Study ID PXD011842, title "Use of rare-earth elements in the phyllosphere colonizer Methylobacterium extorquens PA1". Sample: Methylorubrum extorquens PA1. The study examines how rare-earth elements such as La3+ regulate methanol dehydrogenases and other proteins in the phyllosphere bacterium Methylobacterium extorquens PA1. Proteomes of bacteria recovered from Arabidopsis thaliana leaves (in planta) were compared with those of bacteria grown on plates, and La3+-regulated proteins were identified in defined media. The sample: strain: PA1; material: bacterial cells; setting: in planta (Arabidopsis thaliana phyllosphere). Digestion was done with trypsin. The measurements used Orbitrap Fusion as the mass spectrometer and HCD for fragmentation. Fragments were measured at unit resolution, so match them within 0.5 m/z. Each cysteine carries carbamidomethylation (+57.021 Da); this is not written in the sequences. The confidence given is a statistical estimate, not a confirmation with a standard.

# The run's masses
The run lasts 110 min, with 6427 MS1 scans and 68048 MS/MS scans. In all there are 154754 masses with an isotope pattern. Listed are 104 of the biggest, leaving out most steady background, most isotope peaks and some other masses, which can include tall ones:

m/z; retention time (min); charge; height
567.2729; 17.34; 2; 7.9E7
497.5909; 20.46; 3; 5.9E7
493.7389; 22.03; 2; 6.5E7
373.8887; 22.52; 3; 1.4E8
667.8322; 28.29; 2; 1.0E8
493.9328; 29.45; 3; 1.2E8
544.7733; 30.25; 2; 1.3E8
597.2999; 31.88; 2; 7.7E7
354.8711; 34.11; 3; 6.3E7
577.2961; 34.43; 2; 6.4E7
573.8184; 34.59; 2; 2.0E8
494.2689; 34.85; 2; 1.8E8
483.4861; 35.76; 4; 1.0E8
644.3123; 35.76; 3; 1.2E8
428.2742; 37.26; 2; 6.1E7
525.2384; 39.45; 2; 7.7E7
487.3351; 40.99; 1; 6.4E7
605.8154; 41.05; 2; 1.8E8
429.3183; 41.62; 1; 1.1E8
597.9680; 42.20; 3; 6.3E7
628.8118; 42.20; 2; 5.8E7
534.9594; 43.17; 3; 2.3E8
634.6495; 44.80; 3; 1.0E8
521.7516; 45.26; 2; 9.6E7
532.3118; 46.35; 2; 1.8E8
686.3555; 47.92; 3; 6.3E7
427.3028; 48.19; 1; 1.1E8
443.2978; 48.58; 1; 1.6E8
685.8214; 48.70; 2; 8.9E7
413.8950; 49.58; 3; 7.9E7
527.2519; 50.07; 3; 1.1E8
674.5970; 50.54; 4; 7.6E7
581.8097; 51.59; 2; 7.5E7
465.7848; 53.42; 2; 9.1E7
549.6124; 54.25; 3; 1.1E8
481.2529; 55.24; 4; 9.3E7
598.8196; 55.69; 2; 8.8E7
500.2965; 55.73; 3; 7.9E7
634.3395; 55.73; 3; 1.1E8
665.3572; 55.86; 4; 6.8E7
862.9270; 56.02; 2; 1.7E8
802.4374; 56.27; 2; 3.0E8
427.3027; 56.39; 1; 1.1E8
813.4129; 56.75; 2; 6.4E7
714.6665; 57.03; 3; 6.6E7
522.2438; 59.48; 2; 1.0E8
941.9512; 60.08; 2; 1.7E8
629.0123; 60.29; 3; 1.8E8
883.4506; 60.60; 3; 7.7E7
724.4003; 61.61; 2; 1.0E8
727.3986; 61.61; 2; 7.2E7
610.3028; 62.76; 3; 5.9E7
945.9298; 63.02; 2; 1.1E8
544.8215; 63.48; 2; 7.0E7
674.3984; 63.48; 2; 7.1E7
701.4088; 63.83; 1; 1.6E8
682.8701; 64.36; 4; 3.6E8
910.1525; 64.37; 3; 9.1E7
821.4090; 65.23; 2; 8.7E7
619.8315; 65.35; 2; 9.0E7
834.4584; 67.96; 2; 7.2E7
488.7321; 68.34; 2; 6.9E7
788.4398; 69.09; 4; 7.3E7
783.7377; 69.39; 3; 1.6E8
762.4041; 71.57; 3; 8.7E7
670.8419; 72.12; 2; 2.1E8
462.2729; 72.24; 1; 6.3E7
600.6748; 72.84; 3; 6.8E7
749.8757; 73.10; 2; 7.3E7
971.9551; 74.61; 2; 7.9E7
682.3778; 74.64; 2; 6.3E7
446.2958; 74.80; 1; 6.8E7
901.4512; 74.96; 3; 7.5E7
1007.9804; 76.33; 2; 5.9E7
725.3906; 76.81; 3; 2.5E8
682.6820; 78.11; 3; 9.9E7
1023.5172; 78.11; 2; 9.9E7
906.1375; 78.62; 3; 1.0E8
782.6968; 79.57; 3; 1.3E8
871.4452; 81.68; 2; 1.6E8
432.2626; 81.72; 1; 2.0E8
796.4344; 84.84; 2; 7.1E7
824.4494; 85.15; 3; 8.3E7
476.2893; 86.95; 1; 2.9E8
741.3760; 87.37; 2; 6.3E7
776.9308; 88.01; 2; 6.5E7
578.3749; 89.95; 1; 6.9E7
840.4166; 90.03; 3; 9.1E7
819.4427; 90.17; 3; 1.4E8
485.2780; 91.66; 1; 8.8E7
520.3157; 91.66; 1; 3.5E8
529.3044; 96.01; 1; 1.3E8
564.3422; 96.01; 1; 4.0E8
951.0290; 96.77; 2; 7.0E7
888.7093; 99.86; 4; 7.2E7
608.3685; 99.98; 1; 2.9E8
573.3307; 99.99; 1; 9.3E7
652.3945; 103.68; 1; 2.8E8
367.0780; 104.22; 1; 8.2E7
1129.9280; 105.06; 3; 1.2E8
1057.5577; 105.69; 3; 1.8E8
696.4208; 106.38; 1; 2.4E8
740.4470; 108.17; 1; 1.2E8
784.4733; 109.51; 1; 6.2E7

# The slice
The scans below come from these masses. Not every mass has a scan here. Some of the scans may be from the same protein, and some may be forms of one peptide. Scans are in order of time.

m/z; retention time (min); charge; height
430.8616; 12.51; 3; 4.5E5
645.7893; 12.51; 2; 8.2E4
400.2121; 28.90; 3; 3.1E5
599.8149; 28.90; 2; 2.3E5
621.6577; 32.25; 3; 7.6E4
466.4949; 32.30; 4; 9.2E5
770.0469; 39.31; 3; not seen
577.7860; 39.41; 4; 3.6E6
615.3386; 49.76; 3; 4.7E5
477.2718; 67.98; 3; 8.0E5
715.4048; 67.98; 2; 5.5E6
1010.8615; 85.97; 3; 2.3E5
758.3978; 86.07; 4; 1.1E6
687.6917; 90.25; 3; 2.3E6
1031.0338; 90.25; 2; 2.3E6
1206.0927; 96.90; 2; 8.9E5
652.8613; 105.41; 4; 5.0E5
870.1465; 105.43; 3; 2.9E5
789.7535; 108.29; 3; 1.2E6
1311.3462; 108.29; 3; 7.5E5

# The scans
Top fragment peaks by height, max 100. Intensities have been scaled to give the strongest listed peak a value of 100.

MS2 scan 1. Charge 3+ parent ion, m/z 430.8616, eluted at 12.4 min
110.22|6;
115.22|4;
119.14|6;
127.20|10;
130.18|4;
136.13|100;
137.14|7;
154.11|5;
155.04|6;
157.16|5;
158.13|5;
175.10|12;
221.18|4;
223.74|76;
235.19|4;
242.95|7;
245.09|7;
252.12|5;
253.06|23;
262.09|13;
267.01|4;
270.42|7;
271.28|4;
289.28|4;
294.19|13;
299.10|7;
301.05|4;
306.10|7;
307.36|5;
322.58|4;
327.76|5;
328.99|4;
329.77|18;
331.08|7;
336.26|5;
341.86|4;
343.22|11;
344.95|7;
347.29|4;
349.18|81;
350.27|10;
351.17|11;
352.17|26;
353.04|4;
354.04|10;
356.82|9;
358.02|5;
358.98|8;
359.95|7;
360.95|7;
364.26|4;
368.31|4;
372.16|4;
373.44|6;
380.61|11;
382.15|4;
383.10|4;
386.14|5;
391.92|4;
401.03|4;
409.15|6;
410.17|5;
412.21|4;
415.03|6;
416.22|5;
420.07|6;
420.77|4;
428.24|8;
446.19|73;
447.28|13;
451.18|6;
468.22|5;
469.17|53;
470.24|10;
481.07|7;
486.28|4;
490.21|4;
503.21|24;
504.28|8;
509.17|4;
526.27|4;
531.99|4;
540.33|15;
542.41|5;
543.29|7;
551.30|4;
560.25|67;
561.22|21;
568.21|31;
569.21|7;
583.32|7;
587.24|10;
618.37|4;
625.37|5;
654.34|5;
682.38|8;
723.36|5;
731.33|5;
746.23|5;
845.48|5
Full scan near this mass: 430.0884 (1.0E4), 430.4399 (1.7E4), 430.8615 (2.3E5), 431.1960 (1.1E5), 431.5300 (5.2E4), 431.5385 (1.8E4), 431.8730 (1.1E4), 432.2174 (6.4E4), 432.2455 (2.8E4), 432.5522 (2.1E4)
Suggested sequence: SEHDVYGGPSSR
Probability: 99%
From: Electron transfer flavoprotein-ubiquinone oxidoreductase (KEC54_23795, A0AAX3WCS3, Methylorubrum extorquens)
Ion assignments:
mz,ion
136.13,immonium Y
349.18,y3
223.74,y4++
446.19,y4
560.25,y6
469.17,b4 or y9++
568.21,b5
503.21,y5
561.22,y6 M+1
447.28,y4 M+1
262.09,y2
175.10,y1
350.27,y3 M+1
354.04,b3
428.24,y4-H2O
504.28,y5 M+1
358.98,y10+++
569.21,b5 M+1
723.36,y7
731.33,b6

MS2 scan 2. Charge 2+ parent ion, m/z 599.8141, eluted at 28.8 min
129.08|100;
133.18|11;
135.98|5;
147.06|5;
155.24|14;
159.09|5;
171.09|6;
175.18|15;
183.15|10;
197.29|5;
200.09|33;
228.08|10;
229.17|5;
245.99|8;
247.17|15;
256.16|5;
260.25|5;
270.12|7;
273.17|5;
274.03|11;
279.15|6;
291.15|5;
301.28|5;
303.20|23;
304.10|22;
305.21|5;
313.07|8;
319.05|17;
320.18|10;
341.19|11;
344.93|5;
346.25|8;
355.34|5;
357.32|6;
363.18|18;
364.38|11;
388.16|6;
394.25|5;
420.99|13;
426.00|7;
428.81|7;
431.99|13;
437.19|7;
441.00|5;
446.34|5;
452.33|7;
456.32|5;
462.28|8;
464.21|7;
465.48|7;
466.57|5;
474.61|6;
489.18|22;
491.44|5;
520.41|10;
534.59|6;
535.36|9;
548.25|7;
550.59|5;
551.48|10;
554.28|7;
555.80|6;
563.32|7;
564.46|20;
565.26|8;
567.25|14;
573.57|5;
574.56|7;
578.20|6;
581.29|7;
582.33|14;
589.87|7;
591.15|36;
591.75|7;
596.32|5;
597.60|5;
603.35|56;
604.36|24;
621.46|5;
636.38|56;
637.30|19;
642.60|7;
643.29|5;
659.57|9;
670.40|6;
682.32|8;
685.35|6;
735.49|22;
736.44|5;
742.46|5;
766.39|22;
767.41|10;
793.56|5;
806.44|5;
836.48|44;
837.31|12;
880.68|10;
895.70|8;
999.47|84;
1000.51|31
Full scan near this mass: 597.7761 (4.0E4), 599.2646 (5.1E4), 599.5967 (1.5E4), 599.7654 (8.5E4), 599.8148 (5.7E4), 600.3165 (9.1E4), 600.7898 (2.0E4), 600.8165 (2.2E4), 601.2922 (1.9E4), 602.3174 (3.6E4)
Suggested sequence: AKYTVFGEGAR
Probability: 99%
From: Electron transfer flavoprotein-ubiquinone oxidoreductase (KEC54_23795, A0AAX3WCS3, Methylorubrum extorquens)
Ion assignments:
mz,ion
999.47,y9
636.38,y6
836.48,y8
591.15,precursor-H2O++
200.09,b2
1000.51,y9 M+1
303.20,y3
489.18,y5
735.49,y7
564.46,y10++
637.30,y6 M+1
363.18,b3
175.18,y1
431.99,y4
837.31,y8 M+1
183.15,b2-NH3
228.08,y2-H2O
245.99,y2
346.25,b3-NH3
464.21,b4
563.32,b5
736.44,y7 M+1
135.98,immonium Y
446.34,b4-H2O

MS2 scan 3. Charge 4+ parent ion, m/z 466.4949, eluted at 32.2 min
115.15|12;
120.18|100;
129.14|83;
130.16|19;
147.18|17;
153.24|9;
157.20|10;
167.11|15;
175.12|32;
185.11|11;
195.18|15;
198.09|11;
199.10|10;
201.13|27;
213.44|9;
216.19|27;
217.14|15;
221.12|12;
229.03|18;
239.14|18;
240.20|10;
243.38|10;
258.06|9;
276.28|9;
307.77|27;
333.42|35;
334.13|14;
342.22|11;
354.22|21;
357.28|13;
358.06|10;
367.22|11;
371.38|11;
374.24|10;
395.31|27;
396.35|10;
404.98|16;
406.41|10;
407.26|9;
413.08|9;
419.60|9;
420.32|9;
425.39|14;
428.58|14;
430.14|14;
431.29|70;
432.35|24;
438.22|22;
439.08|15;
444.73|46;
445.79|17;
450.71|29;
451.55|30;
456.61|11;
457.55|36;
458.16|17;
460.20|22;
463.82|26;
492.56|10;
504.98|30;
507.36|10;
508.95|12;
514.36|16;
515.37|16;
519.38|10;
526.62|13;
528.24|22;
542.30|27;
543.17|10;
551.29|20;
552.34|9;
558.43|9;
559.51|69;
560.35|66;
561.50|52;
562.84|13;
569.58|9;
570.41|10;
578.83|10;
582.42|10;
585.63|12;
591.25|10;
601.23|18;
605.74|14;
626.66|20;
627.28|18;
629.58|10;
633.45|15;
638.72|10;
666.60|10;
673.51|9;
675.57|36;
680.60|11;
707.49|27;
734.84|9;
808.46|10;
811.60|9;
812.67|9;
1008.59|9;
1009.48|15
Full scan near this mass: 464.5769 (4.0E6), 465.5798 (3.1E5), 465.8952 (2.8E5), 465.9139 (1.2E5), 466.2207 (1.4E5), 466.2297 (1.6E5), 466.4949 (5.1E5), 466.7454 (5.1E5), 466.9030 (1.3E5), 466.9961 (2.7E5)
Suggested sequence: FKTHPMIAETFEGAKR
Probability: 99%
From: Electron transfer flavoprotein-ubiquinone oxidoreductase (KEC54_23795, A0AAX3WCS3, Methylorubrum extorquens)
Ion assignments:
mz,ion
120.18,immonium F
431.29,y4
675.57,y12++
175.12,y1
504.98,y9++
707.49,y6
463.82,b8++
432.35,y4 M+1
514.36,b4
374.24,y3
578.83,b10++
808.46,y7
1008.59,y9
276.28,b2

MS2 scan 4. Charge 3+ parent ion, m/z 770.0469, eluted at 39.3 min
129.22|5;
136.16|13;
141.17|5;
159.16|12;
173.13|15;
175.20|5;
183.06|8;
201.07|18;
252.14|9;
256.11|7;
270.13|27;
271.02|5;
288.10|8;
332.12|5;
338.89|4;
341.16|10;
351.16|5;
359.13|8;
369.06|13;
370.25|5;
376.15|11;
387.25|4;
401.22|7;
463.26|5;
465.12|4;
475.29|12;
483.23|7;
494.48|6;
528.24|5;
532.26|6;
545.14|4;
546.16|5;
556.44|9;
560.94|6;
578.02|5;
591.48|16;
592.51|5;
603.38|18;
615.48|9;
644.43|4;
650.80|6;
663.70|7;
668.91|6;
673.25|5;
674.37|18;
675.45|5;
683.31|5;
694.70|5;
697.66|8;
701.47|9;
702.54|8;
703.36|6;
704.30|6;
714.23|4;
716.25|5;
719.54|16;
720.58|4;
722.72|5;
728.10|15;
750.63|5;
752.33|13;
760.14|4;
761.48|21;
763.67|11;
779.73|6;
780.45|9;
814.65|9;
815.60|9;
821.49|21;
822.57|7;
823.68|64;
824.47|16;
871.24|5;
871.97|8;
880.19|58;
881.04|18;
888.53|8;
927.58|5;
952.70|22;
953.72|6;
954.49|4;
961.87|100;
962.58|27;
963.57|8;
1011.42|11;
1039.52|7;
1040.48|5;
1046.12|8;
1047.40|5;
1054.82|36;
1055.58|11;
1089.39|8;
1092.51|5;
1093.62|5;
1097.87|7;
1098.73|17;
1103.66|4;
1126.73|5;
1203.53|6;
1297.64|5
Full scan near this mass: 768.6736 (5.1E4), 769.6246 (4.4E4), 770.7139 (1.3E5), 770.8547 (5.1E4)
Suggested sequence: LSSVYLSNTNHEEDQPPHLK
Probability: 99%
From: Electron transfer flavoprotein-ubiquinone oxidoreductase (KEC54_23795, A0AAX3WCS3, Methylorubrum extorquens)
Ion assignments:
mz,ion
961.87,y16++
823.68,y14++
880.19,y15++
1054.82,y18++
270.13,b3-H2O
952.70,y16-H2O++
201.07,b2
719.54,y6
591.48,y5
173.13,a2
136.16,immonium Y
1011.42,y17++
615.48,y10++
701.47,y6-H2O
814.65,y14-H2O++
288.10,b3
183.06,b2-H2O
494.48,y4
592.51,y5 M+1
1092.51,y9
129.22,y1-H2O
750.63,b7
720.58,y6 M+1
387.25,b4

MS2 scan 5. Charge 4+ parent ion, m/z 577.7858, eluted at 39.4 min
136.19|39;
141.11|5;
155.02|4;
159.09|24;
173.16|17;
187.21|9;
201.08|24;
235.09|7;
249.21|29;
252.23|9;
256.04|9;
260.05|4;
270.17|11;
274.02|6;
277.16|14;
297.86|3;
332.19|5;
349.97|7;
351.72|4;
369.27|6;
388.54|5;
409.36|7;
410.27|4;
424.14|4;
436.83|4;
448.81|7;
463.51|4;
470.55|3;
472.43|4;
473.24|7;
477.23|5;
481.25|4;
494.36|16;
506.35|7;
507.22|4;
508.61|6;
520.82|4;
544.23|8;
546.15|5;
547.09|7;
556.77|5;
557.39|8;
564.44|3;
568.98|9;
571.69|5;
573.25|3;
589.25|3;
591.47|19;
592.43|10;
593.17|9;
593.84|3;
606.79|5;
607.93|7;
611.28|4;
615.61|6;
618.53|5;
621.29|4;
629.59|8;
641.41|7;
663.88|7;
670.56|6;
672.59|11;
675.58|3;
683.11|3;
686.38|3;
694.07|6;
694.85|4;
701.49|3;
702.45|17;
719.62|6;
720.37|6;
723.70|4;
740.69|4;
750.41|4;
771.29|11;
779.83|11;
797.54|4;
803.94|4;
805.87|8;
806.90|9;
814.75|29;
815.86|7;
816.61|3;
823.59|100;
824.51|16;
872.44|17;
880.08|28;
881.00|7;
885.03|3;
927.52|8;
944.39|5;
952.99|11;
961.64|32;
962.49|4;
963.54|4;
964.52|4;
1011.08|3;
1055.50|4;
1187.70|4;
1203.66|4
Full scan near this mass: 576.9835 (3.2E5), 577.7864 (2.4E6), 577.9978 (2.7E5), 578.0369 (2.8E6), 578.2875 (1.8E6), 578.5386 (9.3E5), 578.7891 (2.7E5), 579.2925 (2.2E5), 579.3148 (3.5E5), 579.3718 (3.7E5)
Same neutral mass as scan 4, in a different charge state and at about the same time. Recurring here: scan 4's b2, b7, y4, y5, y14++, y15++, y16++ and y17++.
Suggested sequence: LSSVYLSNTNHEEDQPPHLK
Probability: 99%
From: Electron transfer flavoprotein-ubiquinone oxidoreductase (KEC54_23795, A0AAX3WCS3, Methylorubrum extorquens)
Ion assignments:
mz,ion
823.59,y14++
136.19,immonium Y
961.64,y16++
880.08,y15++
201.08,b2
591.47,y5
173.16,a2
702.45,y6-NH3
494.36,y4
779.83,y13++
672.59,y11++
270.17,b3-H2O
592.43,y5 M+1
369.27,b4-H2O
963.54,y8
750.41,b7
1011.08,y17++

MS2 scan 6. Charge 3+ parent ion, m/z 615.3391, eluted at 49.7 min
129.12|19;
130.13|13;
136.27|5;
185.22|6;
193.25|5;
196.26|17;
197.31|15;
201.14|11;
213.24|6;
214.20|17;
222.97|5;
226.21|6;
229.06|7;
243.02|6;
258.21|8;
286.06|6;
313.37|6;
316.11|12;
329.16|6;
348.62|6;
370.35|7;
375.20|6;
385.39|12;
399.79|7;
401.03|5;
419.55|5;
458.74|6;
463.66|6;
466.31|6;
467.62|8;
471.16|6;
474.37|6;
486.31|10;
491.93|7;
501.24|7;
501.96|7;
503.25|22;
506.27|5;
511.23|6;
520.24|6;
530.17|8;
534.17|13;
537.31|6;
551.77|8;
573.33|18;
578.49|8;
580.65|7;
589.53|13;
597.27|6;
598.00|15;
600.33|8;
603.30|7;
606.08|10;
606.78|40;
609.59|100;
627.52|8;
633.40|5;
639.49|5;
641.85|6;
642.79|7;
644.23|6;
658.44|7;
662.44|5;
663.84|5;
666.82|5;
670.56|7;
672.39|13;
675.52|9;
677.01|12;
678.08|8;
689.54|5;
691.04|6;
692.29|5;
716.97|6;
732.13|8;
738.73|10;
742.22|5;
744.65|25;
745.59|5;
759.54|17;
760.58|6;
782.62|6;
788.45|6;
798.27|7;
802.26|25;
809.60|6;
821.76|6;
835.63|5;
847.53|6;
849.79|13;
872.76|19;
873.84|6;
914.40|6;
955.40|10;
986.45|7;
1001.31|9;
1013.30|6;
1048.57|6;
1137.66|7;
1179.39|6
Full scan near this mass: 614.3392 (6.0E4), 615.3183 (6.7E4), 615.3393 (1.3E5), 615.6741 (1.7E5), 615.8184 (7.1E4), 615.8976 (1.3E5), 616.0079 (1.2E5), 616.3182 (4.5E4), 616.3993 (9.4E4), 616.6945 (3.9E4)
Suggested sequence: QLSAEKGEELSVVVVEK
Probability: 99%
From: Electron transfer flavoprotein-ubiquinone oxidoreductase (KEC54_23795, A0AAX3WCS3, Methylorubrum extorquens)
Ion assignments:
mz,ion
609.59,precursor-H2O+++
802.26,y15++
129.12,y1-H2O
872.76,y8
573.33,y5
214.20,a2
759.54,y7
849.79,b16++ or y16-H2O++
672.39,y6
677.01,b13-H2O++
258.21,y2-H2O
658.44,y12++
375.20,y3
873.84,y8 M+1
511.23,b5-H2O
474.37,y4
760.58,y7 M+1

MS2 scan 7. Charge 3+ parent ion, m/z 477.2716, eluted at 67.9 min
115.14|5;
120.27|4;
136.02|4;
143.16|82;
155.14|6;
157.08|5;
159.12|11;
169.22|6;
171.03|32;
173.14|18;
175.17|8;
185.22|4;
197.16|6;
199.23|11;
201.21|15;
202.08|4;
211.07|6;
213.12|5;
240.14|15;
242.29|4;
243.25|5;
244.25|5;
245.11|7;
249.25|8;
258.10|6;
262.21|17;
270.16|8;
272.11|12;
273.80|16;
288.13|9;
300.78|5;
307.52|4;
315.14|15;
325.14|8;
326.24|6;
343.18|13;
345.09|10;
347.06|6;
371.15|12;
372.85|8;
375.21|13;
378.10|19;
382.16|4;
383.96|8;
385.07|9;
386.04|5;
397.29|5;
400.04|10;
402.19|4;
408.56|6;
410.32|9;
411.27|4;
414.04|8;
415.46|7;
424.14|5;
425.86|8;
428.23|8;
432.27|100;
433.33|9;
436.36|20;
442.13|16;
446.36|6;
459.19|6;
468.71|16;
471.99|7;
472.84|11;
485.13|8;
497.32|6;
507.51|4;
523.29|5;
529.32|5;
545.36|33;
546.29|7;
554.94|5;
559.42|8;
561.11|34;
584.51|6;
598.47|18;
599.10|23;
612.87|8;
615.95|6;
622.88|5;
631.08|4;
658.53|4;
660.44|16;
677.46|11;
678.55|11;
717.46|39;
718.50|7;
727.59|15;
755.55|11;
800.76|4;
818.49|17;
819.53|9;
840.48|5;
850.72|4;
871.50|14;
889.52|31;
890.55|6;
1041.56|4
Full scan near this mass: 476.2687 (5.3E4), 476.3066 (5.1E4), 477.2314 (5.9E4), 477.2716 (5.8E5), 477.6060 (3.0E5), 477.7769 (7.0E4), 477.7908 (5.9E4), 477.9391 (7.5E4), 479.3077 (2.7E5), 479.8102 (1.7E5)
Suggested sequence: GIVTGIATGDLGISR
Probability: 99%
From: Electron transfer flavoprotein-ubiquinone oxidoreductase (KEC54_23795, A0AAX3WCS3, Methylorubrum extorquens)
Ion assignments:
mz,ion
432.27,y4
143.16,a2
717.46,y7
545.36,y5
171.03,b2
889.52,y9
436.36,y9-H2O++
818.49,y8
262.21,y2
660.44,y6
871.50,y9-H2O
375.21,y3
371.15,b4
819.53,y8 M+1
433.33,y4 M+1
428.23,b5
175.17,y1
270.16,b3
546.29,y5 M+1
718.50,y7 M+1
890.55,y9 M+1
242.29,a3

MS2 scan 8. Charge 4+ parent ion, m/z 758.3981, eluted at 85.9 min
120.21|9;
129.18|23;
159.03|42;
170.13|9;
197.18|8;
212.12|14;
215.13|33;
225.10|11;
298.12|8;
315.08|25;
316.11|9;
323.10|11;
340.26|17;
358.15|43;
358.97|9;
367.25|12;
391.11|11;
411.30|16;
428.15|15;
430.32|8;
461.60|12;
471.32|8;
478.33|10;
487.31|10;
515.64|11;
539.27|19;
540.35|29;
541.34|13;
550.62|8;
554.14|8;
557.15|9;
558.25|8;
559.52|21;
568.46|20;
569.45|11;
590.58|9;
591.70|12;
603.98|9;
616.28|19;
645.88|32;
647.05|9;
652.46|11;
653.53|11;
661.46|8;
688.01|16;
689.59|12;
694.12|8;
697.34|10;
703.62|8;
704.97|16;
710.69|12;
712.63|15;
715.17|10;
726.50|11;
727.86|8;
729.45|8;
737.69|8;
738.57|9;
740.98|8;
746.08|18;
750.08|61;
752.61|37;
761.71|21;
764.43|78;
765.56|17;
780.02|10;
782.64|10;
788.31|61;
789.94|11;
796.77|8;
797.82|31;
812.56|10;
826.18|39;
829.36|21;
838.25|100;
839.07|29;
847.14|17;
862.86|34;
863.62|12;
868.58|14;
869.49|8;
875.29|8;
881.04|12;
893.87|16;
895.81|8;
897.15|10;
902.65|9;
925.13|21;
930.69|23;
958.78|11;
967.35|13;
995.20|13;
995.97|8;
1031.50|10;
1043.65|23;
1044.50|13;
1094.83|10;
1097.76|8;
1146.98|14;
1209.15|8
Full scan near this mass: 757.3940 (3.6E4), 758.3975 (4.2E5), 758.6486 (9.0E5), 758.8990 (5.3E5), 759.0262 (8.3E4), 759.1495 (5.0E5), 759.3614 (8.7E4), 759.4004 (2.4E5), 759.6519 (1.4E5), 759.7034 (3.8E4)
Suggested sequence: ELWQLAPNKFEPGLVQHTMGWPLPNK
Probability: 99%
From: Electron transfer flavoprotein-ubiquinone oxidoreductase (KEC54_23795, A0AAX3WCS3, Methylorubrum extorquens)
Ion assignments:
mz,ion
838.25,y15++
764.43,y20+++
358.15,y3
159.03,immonium W
215.13,a2
1043.65,y9
568.46,y5
539.27,b4-H2O
340.26,y3-H2O
1044.50,y9 M+1
225.10,b2-H2O
652.46,b5-H2O
812.56,b14++
120.21,immonium F
358.97,y3 M+1
902.65,y16++
557.15,b4
471.32,y4
727.86,b12++
694.12,y18+++

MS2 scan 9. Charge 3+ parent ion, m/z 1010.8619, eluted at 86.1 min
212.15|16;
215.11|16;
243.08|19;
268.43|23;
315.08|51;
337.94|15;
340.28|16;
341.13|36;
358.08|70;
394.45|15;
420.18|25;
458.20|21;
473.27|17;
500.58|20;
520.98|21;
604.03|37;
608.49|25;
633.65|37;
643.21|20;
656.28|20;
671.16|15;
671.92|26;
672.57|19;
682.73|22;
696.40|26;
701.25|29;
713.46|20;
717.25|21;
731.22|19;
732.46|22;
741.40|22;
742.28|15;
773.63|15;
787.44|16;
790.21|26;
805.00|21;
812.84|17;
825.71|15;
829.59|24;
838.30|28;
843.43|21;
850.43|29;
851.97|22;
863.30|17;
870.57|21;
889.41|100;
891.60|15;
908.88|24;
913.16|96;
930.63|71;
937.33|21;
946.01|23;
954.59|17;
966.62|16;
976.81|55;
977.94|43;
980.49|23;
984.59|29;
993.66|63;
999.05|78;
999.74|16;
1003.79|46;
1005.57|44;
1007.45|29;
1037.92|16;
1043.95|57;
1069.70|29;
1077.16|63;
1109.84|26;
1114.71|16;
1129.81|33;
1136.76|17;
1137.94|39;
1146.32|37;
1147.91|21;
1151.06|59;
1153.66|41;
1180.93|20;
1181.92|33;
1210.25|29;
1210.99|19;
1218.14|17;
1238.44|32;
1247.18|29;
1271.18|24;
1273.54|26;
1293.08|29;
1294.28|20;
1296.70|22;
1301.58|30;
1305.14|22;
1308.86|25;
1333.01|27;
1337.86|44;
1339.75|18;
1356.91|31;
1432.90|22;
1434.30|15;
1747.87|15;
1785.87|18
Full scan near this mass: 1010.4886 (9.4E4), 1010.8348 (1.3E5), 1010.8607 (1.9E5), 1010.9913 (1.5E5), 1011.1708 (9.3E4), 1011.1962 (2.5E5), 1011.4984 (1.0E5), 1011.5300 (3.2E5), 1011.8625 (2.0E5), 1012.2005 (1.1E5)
The same neutral mass as scan 8, in a different charge state and at about the same time. Recurring here: that scan's b14++, y3, y9 and y15++.
Suggested sequence: ELWQLAPNKFEPGLVQHTMGWPLPNK
Probability: 90%
From: Electron transfer flavoprotein-ubiquinone oxidoreductase (KEC54_23795, A0AAX3WCS3, Methylorubrum extorquens)
Ion assignments:
mz,ion
930.63,y24+++
358.08,y3
1043.95,y9
1356.91,b11
838.30,y15++
1308.86,y11
1180.93,y10
1339.75,b11-NH3
812.84,b14++
340.28,y3-H2O
825.71,y22+++

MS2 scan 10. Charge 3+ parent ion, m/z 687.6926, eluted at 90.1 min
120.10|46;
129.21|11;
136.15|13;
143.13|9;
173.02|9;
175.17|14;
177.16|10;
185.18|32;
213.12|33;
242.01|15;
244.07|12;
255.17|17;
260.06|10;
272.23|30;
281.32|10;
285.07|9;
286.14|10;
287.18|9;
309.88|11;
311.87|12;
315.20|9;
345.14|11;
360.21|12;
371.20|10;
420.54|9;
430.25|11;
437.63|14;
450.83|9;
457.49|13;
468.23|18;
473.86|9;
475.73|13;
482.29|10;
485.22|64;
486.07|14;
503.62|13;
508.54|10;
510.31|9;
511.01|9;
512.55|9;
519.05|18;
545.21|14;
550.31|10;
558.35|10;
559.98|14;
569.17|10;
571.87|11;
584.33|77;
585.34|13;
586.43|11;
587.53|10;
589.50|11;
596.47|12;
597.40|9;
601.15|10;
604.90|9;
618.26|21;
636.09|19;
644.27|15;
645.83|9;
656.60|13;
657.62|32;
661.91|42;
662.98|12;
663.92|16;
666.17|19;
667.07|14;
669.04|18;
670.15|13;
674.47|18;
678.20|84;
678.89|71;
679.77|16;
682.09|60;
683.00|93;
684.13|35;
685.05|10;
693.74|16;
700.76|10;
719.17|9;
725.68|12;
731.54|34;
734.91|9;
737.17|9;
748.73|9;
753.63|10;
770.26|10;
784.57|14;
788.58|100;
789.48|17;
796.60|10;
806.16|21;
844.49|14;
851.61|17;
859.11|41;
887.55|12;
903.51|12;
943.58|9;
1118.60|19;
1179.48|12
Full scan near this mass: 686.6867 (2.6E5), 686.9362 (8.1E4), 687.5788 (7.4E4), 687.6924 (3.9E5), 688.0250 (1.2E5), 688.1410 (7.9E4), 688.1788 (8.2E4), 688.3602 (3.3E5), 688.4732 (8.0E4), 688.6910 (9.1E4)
Suggested sequence: LVFPGGCLVGDSAGFVNVPR
Probability: 99%
From: Electron transfer flavoprotein-ubiquinone oxidoreductase (KEC54_23795, A0AAX3WCS3, Methylorubrum extorquens)
Ion assignments:
mz,ion
788.58,y7
584.33,y5
485.22,y4
682.09,precursor-H2O+++
120.10,immonium F
731.54,y6
213.12,b2
185.18,a2
272.23,y2
1118.60,y11
666.17,y13++ or b14++
851.61,y17++
789.48,y7 M+1
175.17,y1
844.49,b8
559.98,y11++
486.07,y4 M+1
585.34,y5 M+1
360.21,b3
558.35,b11++
371.20,y3
943.58,b9

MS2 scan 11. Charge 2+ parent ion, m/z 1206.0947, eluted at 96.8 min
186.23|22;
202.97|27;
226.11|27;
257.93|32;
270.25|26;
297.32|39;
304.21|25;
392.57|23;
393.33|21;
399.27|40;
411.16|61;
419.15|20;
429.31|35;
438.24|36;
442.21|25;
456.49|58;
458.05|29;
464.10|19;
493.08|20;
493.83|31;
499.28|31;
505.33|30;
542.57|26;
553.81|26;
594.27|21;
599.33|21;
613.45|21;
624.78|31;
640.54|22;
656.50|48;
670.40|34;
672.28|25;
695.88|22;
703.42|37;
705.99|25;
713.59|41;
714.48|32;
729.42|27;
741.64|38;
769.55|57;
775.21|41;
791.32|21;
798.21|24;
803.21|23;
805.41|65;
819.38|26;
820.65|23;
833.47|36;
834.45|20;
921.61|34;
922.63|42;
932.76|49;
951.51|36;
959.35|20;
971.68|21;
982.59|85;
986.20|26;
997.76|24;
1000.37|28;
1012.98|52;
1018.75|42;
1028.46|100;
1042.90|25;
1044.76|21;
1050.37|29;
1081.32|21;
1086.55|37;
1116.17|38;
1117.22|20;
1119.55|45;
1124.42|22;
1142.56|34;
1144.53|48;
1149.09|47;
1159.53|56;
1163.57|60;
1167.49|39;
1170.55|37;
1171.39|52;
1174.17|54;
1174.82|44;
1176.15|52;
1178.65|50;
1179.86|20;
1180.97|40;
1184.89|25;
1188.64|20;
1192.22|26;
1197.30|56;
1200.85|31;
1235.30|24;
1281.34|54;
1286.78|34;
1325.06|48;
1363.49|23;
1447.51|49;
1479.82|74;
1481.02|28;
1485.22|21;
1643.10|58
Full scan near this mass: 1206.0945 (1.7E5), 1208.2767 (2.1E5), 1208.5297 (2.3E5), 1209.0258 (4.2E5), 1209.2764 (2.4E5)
Suggested sequence: AEGLGVEIYPGFPASEVLYDER
Probability: 90%
From: Electron transfer flavoprotein-ubiquinone oxidoreductase (KEC54_23795, A0AAX3WCS3, Methylorubrum extorquens)
Ion assignments:
mz,ion
1479.82,y13
1643.10,y14
769.55,b8
1197.30,precursor-H2O++
1178.65,y10
656.50,b7
1086.55,b11
304.21,y2

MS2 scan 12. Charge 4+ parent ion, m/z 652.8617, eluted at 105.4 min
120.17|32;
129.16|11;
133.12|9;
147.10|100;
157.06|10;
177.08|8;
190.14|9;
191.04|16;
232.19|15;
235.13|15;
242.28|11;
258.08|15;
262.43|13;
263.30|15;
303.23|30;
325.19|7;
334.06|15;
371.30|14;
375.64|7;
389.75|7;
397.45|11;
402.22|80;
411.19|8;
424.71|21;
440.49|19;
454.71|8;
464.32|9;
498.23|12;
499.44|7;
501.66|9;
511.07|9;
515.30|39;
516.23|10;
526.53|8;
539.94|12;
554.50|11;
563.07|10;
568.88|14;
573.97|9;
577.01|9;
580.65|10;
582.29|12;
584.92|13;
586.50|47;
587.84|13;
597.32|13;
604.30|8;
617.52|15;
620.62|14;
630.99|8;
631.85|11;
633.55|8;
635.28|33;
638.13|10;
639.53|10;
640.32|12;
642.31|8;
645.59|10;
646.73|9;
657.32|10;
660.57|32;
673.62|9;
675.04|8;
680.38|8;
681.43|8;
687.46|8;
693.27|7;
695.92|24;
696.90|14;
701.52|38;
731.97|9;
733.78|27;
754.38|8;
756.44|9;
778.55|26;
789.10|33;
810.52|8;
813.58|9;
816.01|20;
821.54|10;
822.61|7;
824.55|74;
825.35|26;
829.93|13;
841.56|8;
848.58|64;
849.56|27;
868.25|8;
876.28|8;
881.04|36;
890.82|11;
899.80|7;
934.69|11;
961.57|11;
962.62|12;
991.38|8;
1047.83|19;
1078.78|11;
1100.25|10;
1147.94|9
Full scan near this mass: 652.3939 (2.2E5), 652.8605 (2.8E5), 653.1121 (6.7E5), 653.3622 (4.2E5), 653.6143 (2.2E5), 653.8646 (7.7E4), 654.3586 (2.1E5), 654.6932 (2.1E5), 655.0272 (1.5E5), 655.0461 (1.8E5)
Suggested sequence: IKGSHNAILSGIQAADAIFDALVAGR
Probability: 99%
From: Electron transfer flavoprotein-ubiquinone oxidoreductase (KEC54_23795, A0AAX3WCS3, Methylorubrum extorquens)
Ion assignments:
mz,ion
402.22,y4
824.55,b17++
848.58,y8
586.50,y6
515.30,y5
701.52,y7
881.04,b18++
789.10,b16++
120.17,immonium F
660.57,b13++
303.23,y3
849.56,y8 M+1
695.92,b14++
1047.83,b21++
232.19,y2
262.43,b5++
539.94,b11++
961.57,y9
1078.78,b11
242.28,b2
934.69,b9
516.23,y5 M+1
821.54,b8
645.59,y13++
680.38,a7
411.19,b8++

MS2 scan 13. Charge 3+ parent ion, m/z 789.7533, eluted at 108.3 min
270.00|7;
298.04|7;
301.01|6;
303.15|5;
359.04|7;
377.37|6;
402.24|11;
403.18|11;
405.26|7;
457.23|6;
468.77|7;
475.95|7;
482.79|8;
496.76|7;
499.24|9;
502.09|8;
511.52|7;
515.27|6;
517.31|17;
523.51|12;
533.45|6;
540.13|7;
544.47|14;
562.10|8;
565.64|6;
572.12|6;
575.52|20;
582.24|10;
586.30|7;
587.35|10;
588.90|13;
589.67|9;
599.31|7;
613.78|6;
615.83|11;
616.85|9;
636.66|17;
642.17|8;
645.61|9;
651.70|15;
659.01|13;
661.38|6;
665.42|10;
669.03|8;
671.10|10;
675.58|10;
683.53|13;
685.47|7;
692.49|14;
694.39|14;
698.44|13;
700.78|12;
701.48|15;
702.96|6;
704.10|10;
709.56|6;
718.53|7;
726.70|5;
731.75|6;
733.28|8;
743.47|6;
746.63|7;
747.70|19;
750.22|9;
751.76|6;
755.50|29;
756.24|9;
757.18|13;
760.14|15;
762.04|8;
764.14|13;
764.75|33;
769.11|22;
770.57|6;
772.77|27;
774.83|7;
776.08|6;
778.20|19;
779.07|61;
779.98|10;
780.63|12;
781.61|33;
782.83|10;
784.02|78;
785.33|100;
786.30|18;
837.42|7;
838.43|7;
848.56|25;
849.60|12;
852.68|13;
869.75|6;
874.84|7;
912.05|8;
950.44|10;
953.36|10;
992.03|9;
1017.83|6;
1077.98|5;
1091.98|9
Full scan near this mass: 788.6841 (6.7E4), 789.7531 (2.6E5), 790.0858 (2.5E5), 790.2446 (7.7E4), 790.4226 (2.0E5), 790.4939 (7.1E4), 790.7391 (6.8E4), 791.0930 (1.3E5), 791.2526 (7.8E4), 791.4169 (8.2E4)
Compared with scan 12, this peptide measures about 241.18 Da lighter. Shared peaks include scan 12's y3, y4, y5, y6, y7, y8 and y13++. Shifted by that mass, divided by the ion's charge: scan 12's b11 to 837.42 (b9 here), b14++ to 575.52 (b12++ here), b17++ to 704.10 (b15++ here).
Suggested sequence: GSHNAILSGIQAADAIFDALVAGR
Probability: 99%
From: Electron transfer flavoprotein-ubiquinone oxidoreductase (KEC54_23795, A0AAX3WCS3, Methylorubrum extorquens)
Ion assignments:
mz,ion
785.33,y16-H2O++
784.02,precursor-H2O+++
848.56,y8
575.52,b12++
701.48,y7
849.60,y8 M+1
402.24,y4
950.44,b10
704.10,b15++
645.61,y13++
586.30,y6
837.42,b9
515.27,y5
709.56,y14++
303.15,y3

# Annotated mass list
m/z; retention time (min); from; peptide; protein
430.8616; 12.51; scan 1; SEHDVYGGPSSR; Electron transfer flavoprotein-ubiquinone oxidoreductase (A0AAX3WCS3)
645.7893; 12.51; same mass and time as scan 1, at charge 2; SEHDVYGGPSSR; Electron transfer flavoprotein-ubiquinone oxidoreductase (A0AAX3WCS3)
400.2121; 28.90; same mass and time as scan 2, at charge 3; AKYTVFGEGAR; Electron transfer flavoprotein-ubiquinone oxidoreductase (A0AAX3WCS3)
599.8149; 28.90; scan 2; AKYTVFGEGAR; Electron transfer flavoprotein-ubiquinone oxidoreductase (A0AAX3WCS3)
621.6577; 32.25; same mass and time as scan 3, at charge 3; FKTHPMIAETFEGAKR; Electron transfer flavoprotein-ubiquinone oxidoreductase (A0AAX3WCS3)
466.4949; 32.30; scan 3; FKTHPMIAETFEGAKR; Electron transfer flavoprotein-ubiquinone oxidoreductase (A0AAX3WCS3)
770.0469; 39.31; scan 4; LSSVYLSNTNHEEDQPPHLK; Electron transfer flavoprotein-ubiquinone oxidoreductase (A0AAX3WCS3)
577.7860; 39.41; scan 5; LSSVYLSNTNHEEDQPPHLK; Electron transfer flavoprotein-ubiquinone oxidoreductase (A0AAX3WCS3)
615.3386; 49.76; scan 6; QLSAEKGEELSVVVVEK; Electron transfer flavoprotein-ubiquinone oxidoreductase (A0AAX3WCS3)
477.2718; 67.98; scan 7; GIVTGIATGDLGISR; Electron transfer flavoprotein-ubiquinone oxidoreductase (A0AAX3WCS3)
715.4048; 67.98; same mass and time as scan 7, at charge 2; GIVTGIATGDLGISR; Electron transfer flavoprotein-ubiquinone oxidoreductase (A0AAX3WCS3)
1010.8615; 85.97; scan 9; ELWQLAPNKFEPGLVQHTMGWPLPNK; Electron transfer flavoprotein-ubiquinone oxidoreductase (A0AAX3WCS3)
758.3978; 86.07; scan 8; ELWQLAPNKFEPGLVQHTMGWPLPNK; Electron transfer flavoprotein-ubiquinone oxidoreductase (A0AAX3WCS3)
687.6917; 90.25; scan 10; LVFPGGCLVGDSAGFVNVPR; Electron transfer flavoprotein-ubiquinone oxidoreductase (A0AAX3WCS3)
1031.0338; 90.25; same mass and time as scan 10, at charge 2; LVFPGGCLVGDSAGFVNVPR; Electron transfer flavoprotein-ubiquinone oxidoreductase (A0AAX3WCS3)
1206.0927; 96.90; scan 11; AEGLGVEIYPGFPASEVLYDER; Electron transfer flavoprotein-ubiquinone oxidoreductase (A0AAX3WCS3)
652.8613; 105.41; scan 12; IKGSHNAILSGIQAADAIFDALVAGR; Electron transfer flavoprotein-ubiquinone oxidoreductase (A0AAX3WCS3)
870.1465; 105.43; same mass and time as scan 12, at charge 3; IKGSHNAILSGIQAADAIFDALVAGR; Electron transfer flavoprotein-ubiquinone oxidoreductase (A0AAX3WCS3)
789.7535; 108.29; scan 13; GSHNAILSGIQAADAIFDALVAGR; Electron transfer flavoprotein-ubiquinone oxidoreductase (A0AAX3WCS3)
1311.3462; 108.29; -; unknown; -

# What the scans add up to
- Scans 1, 2, 3, 4, 5, 6, 7, 8, 9, 10, 11, 12 and 13: 11 peptides of Electron transfer flavoprotein-ubiquinone oxidoreductase (KEC54_23795, A0AAX3WCS3, Methylorubrum extorquens). These scans cover residues 31-47, 131-167, 183-193, 221-246, 285-300, 319-364, 458-477 and 487-498 of its 557 residues.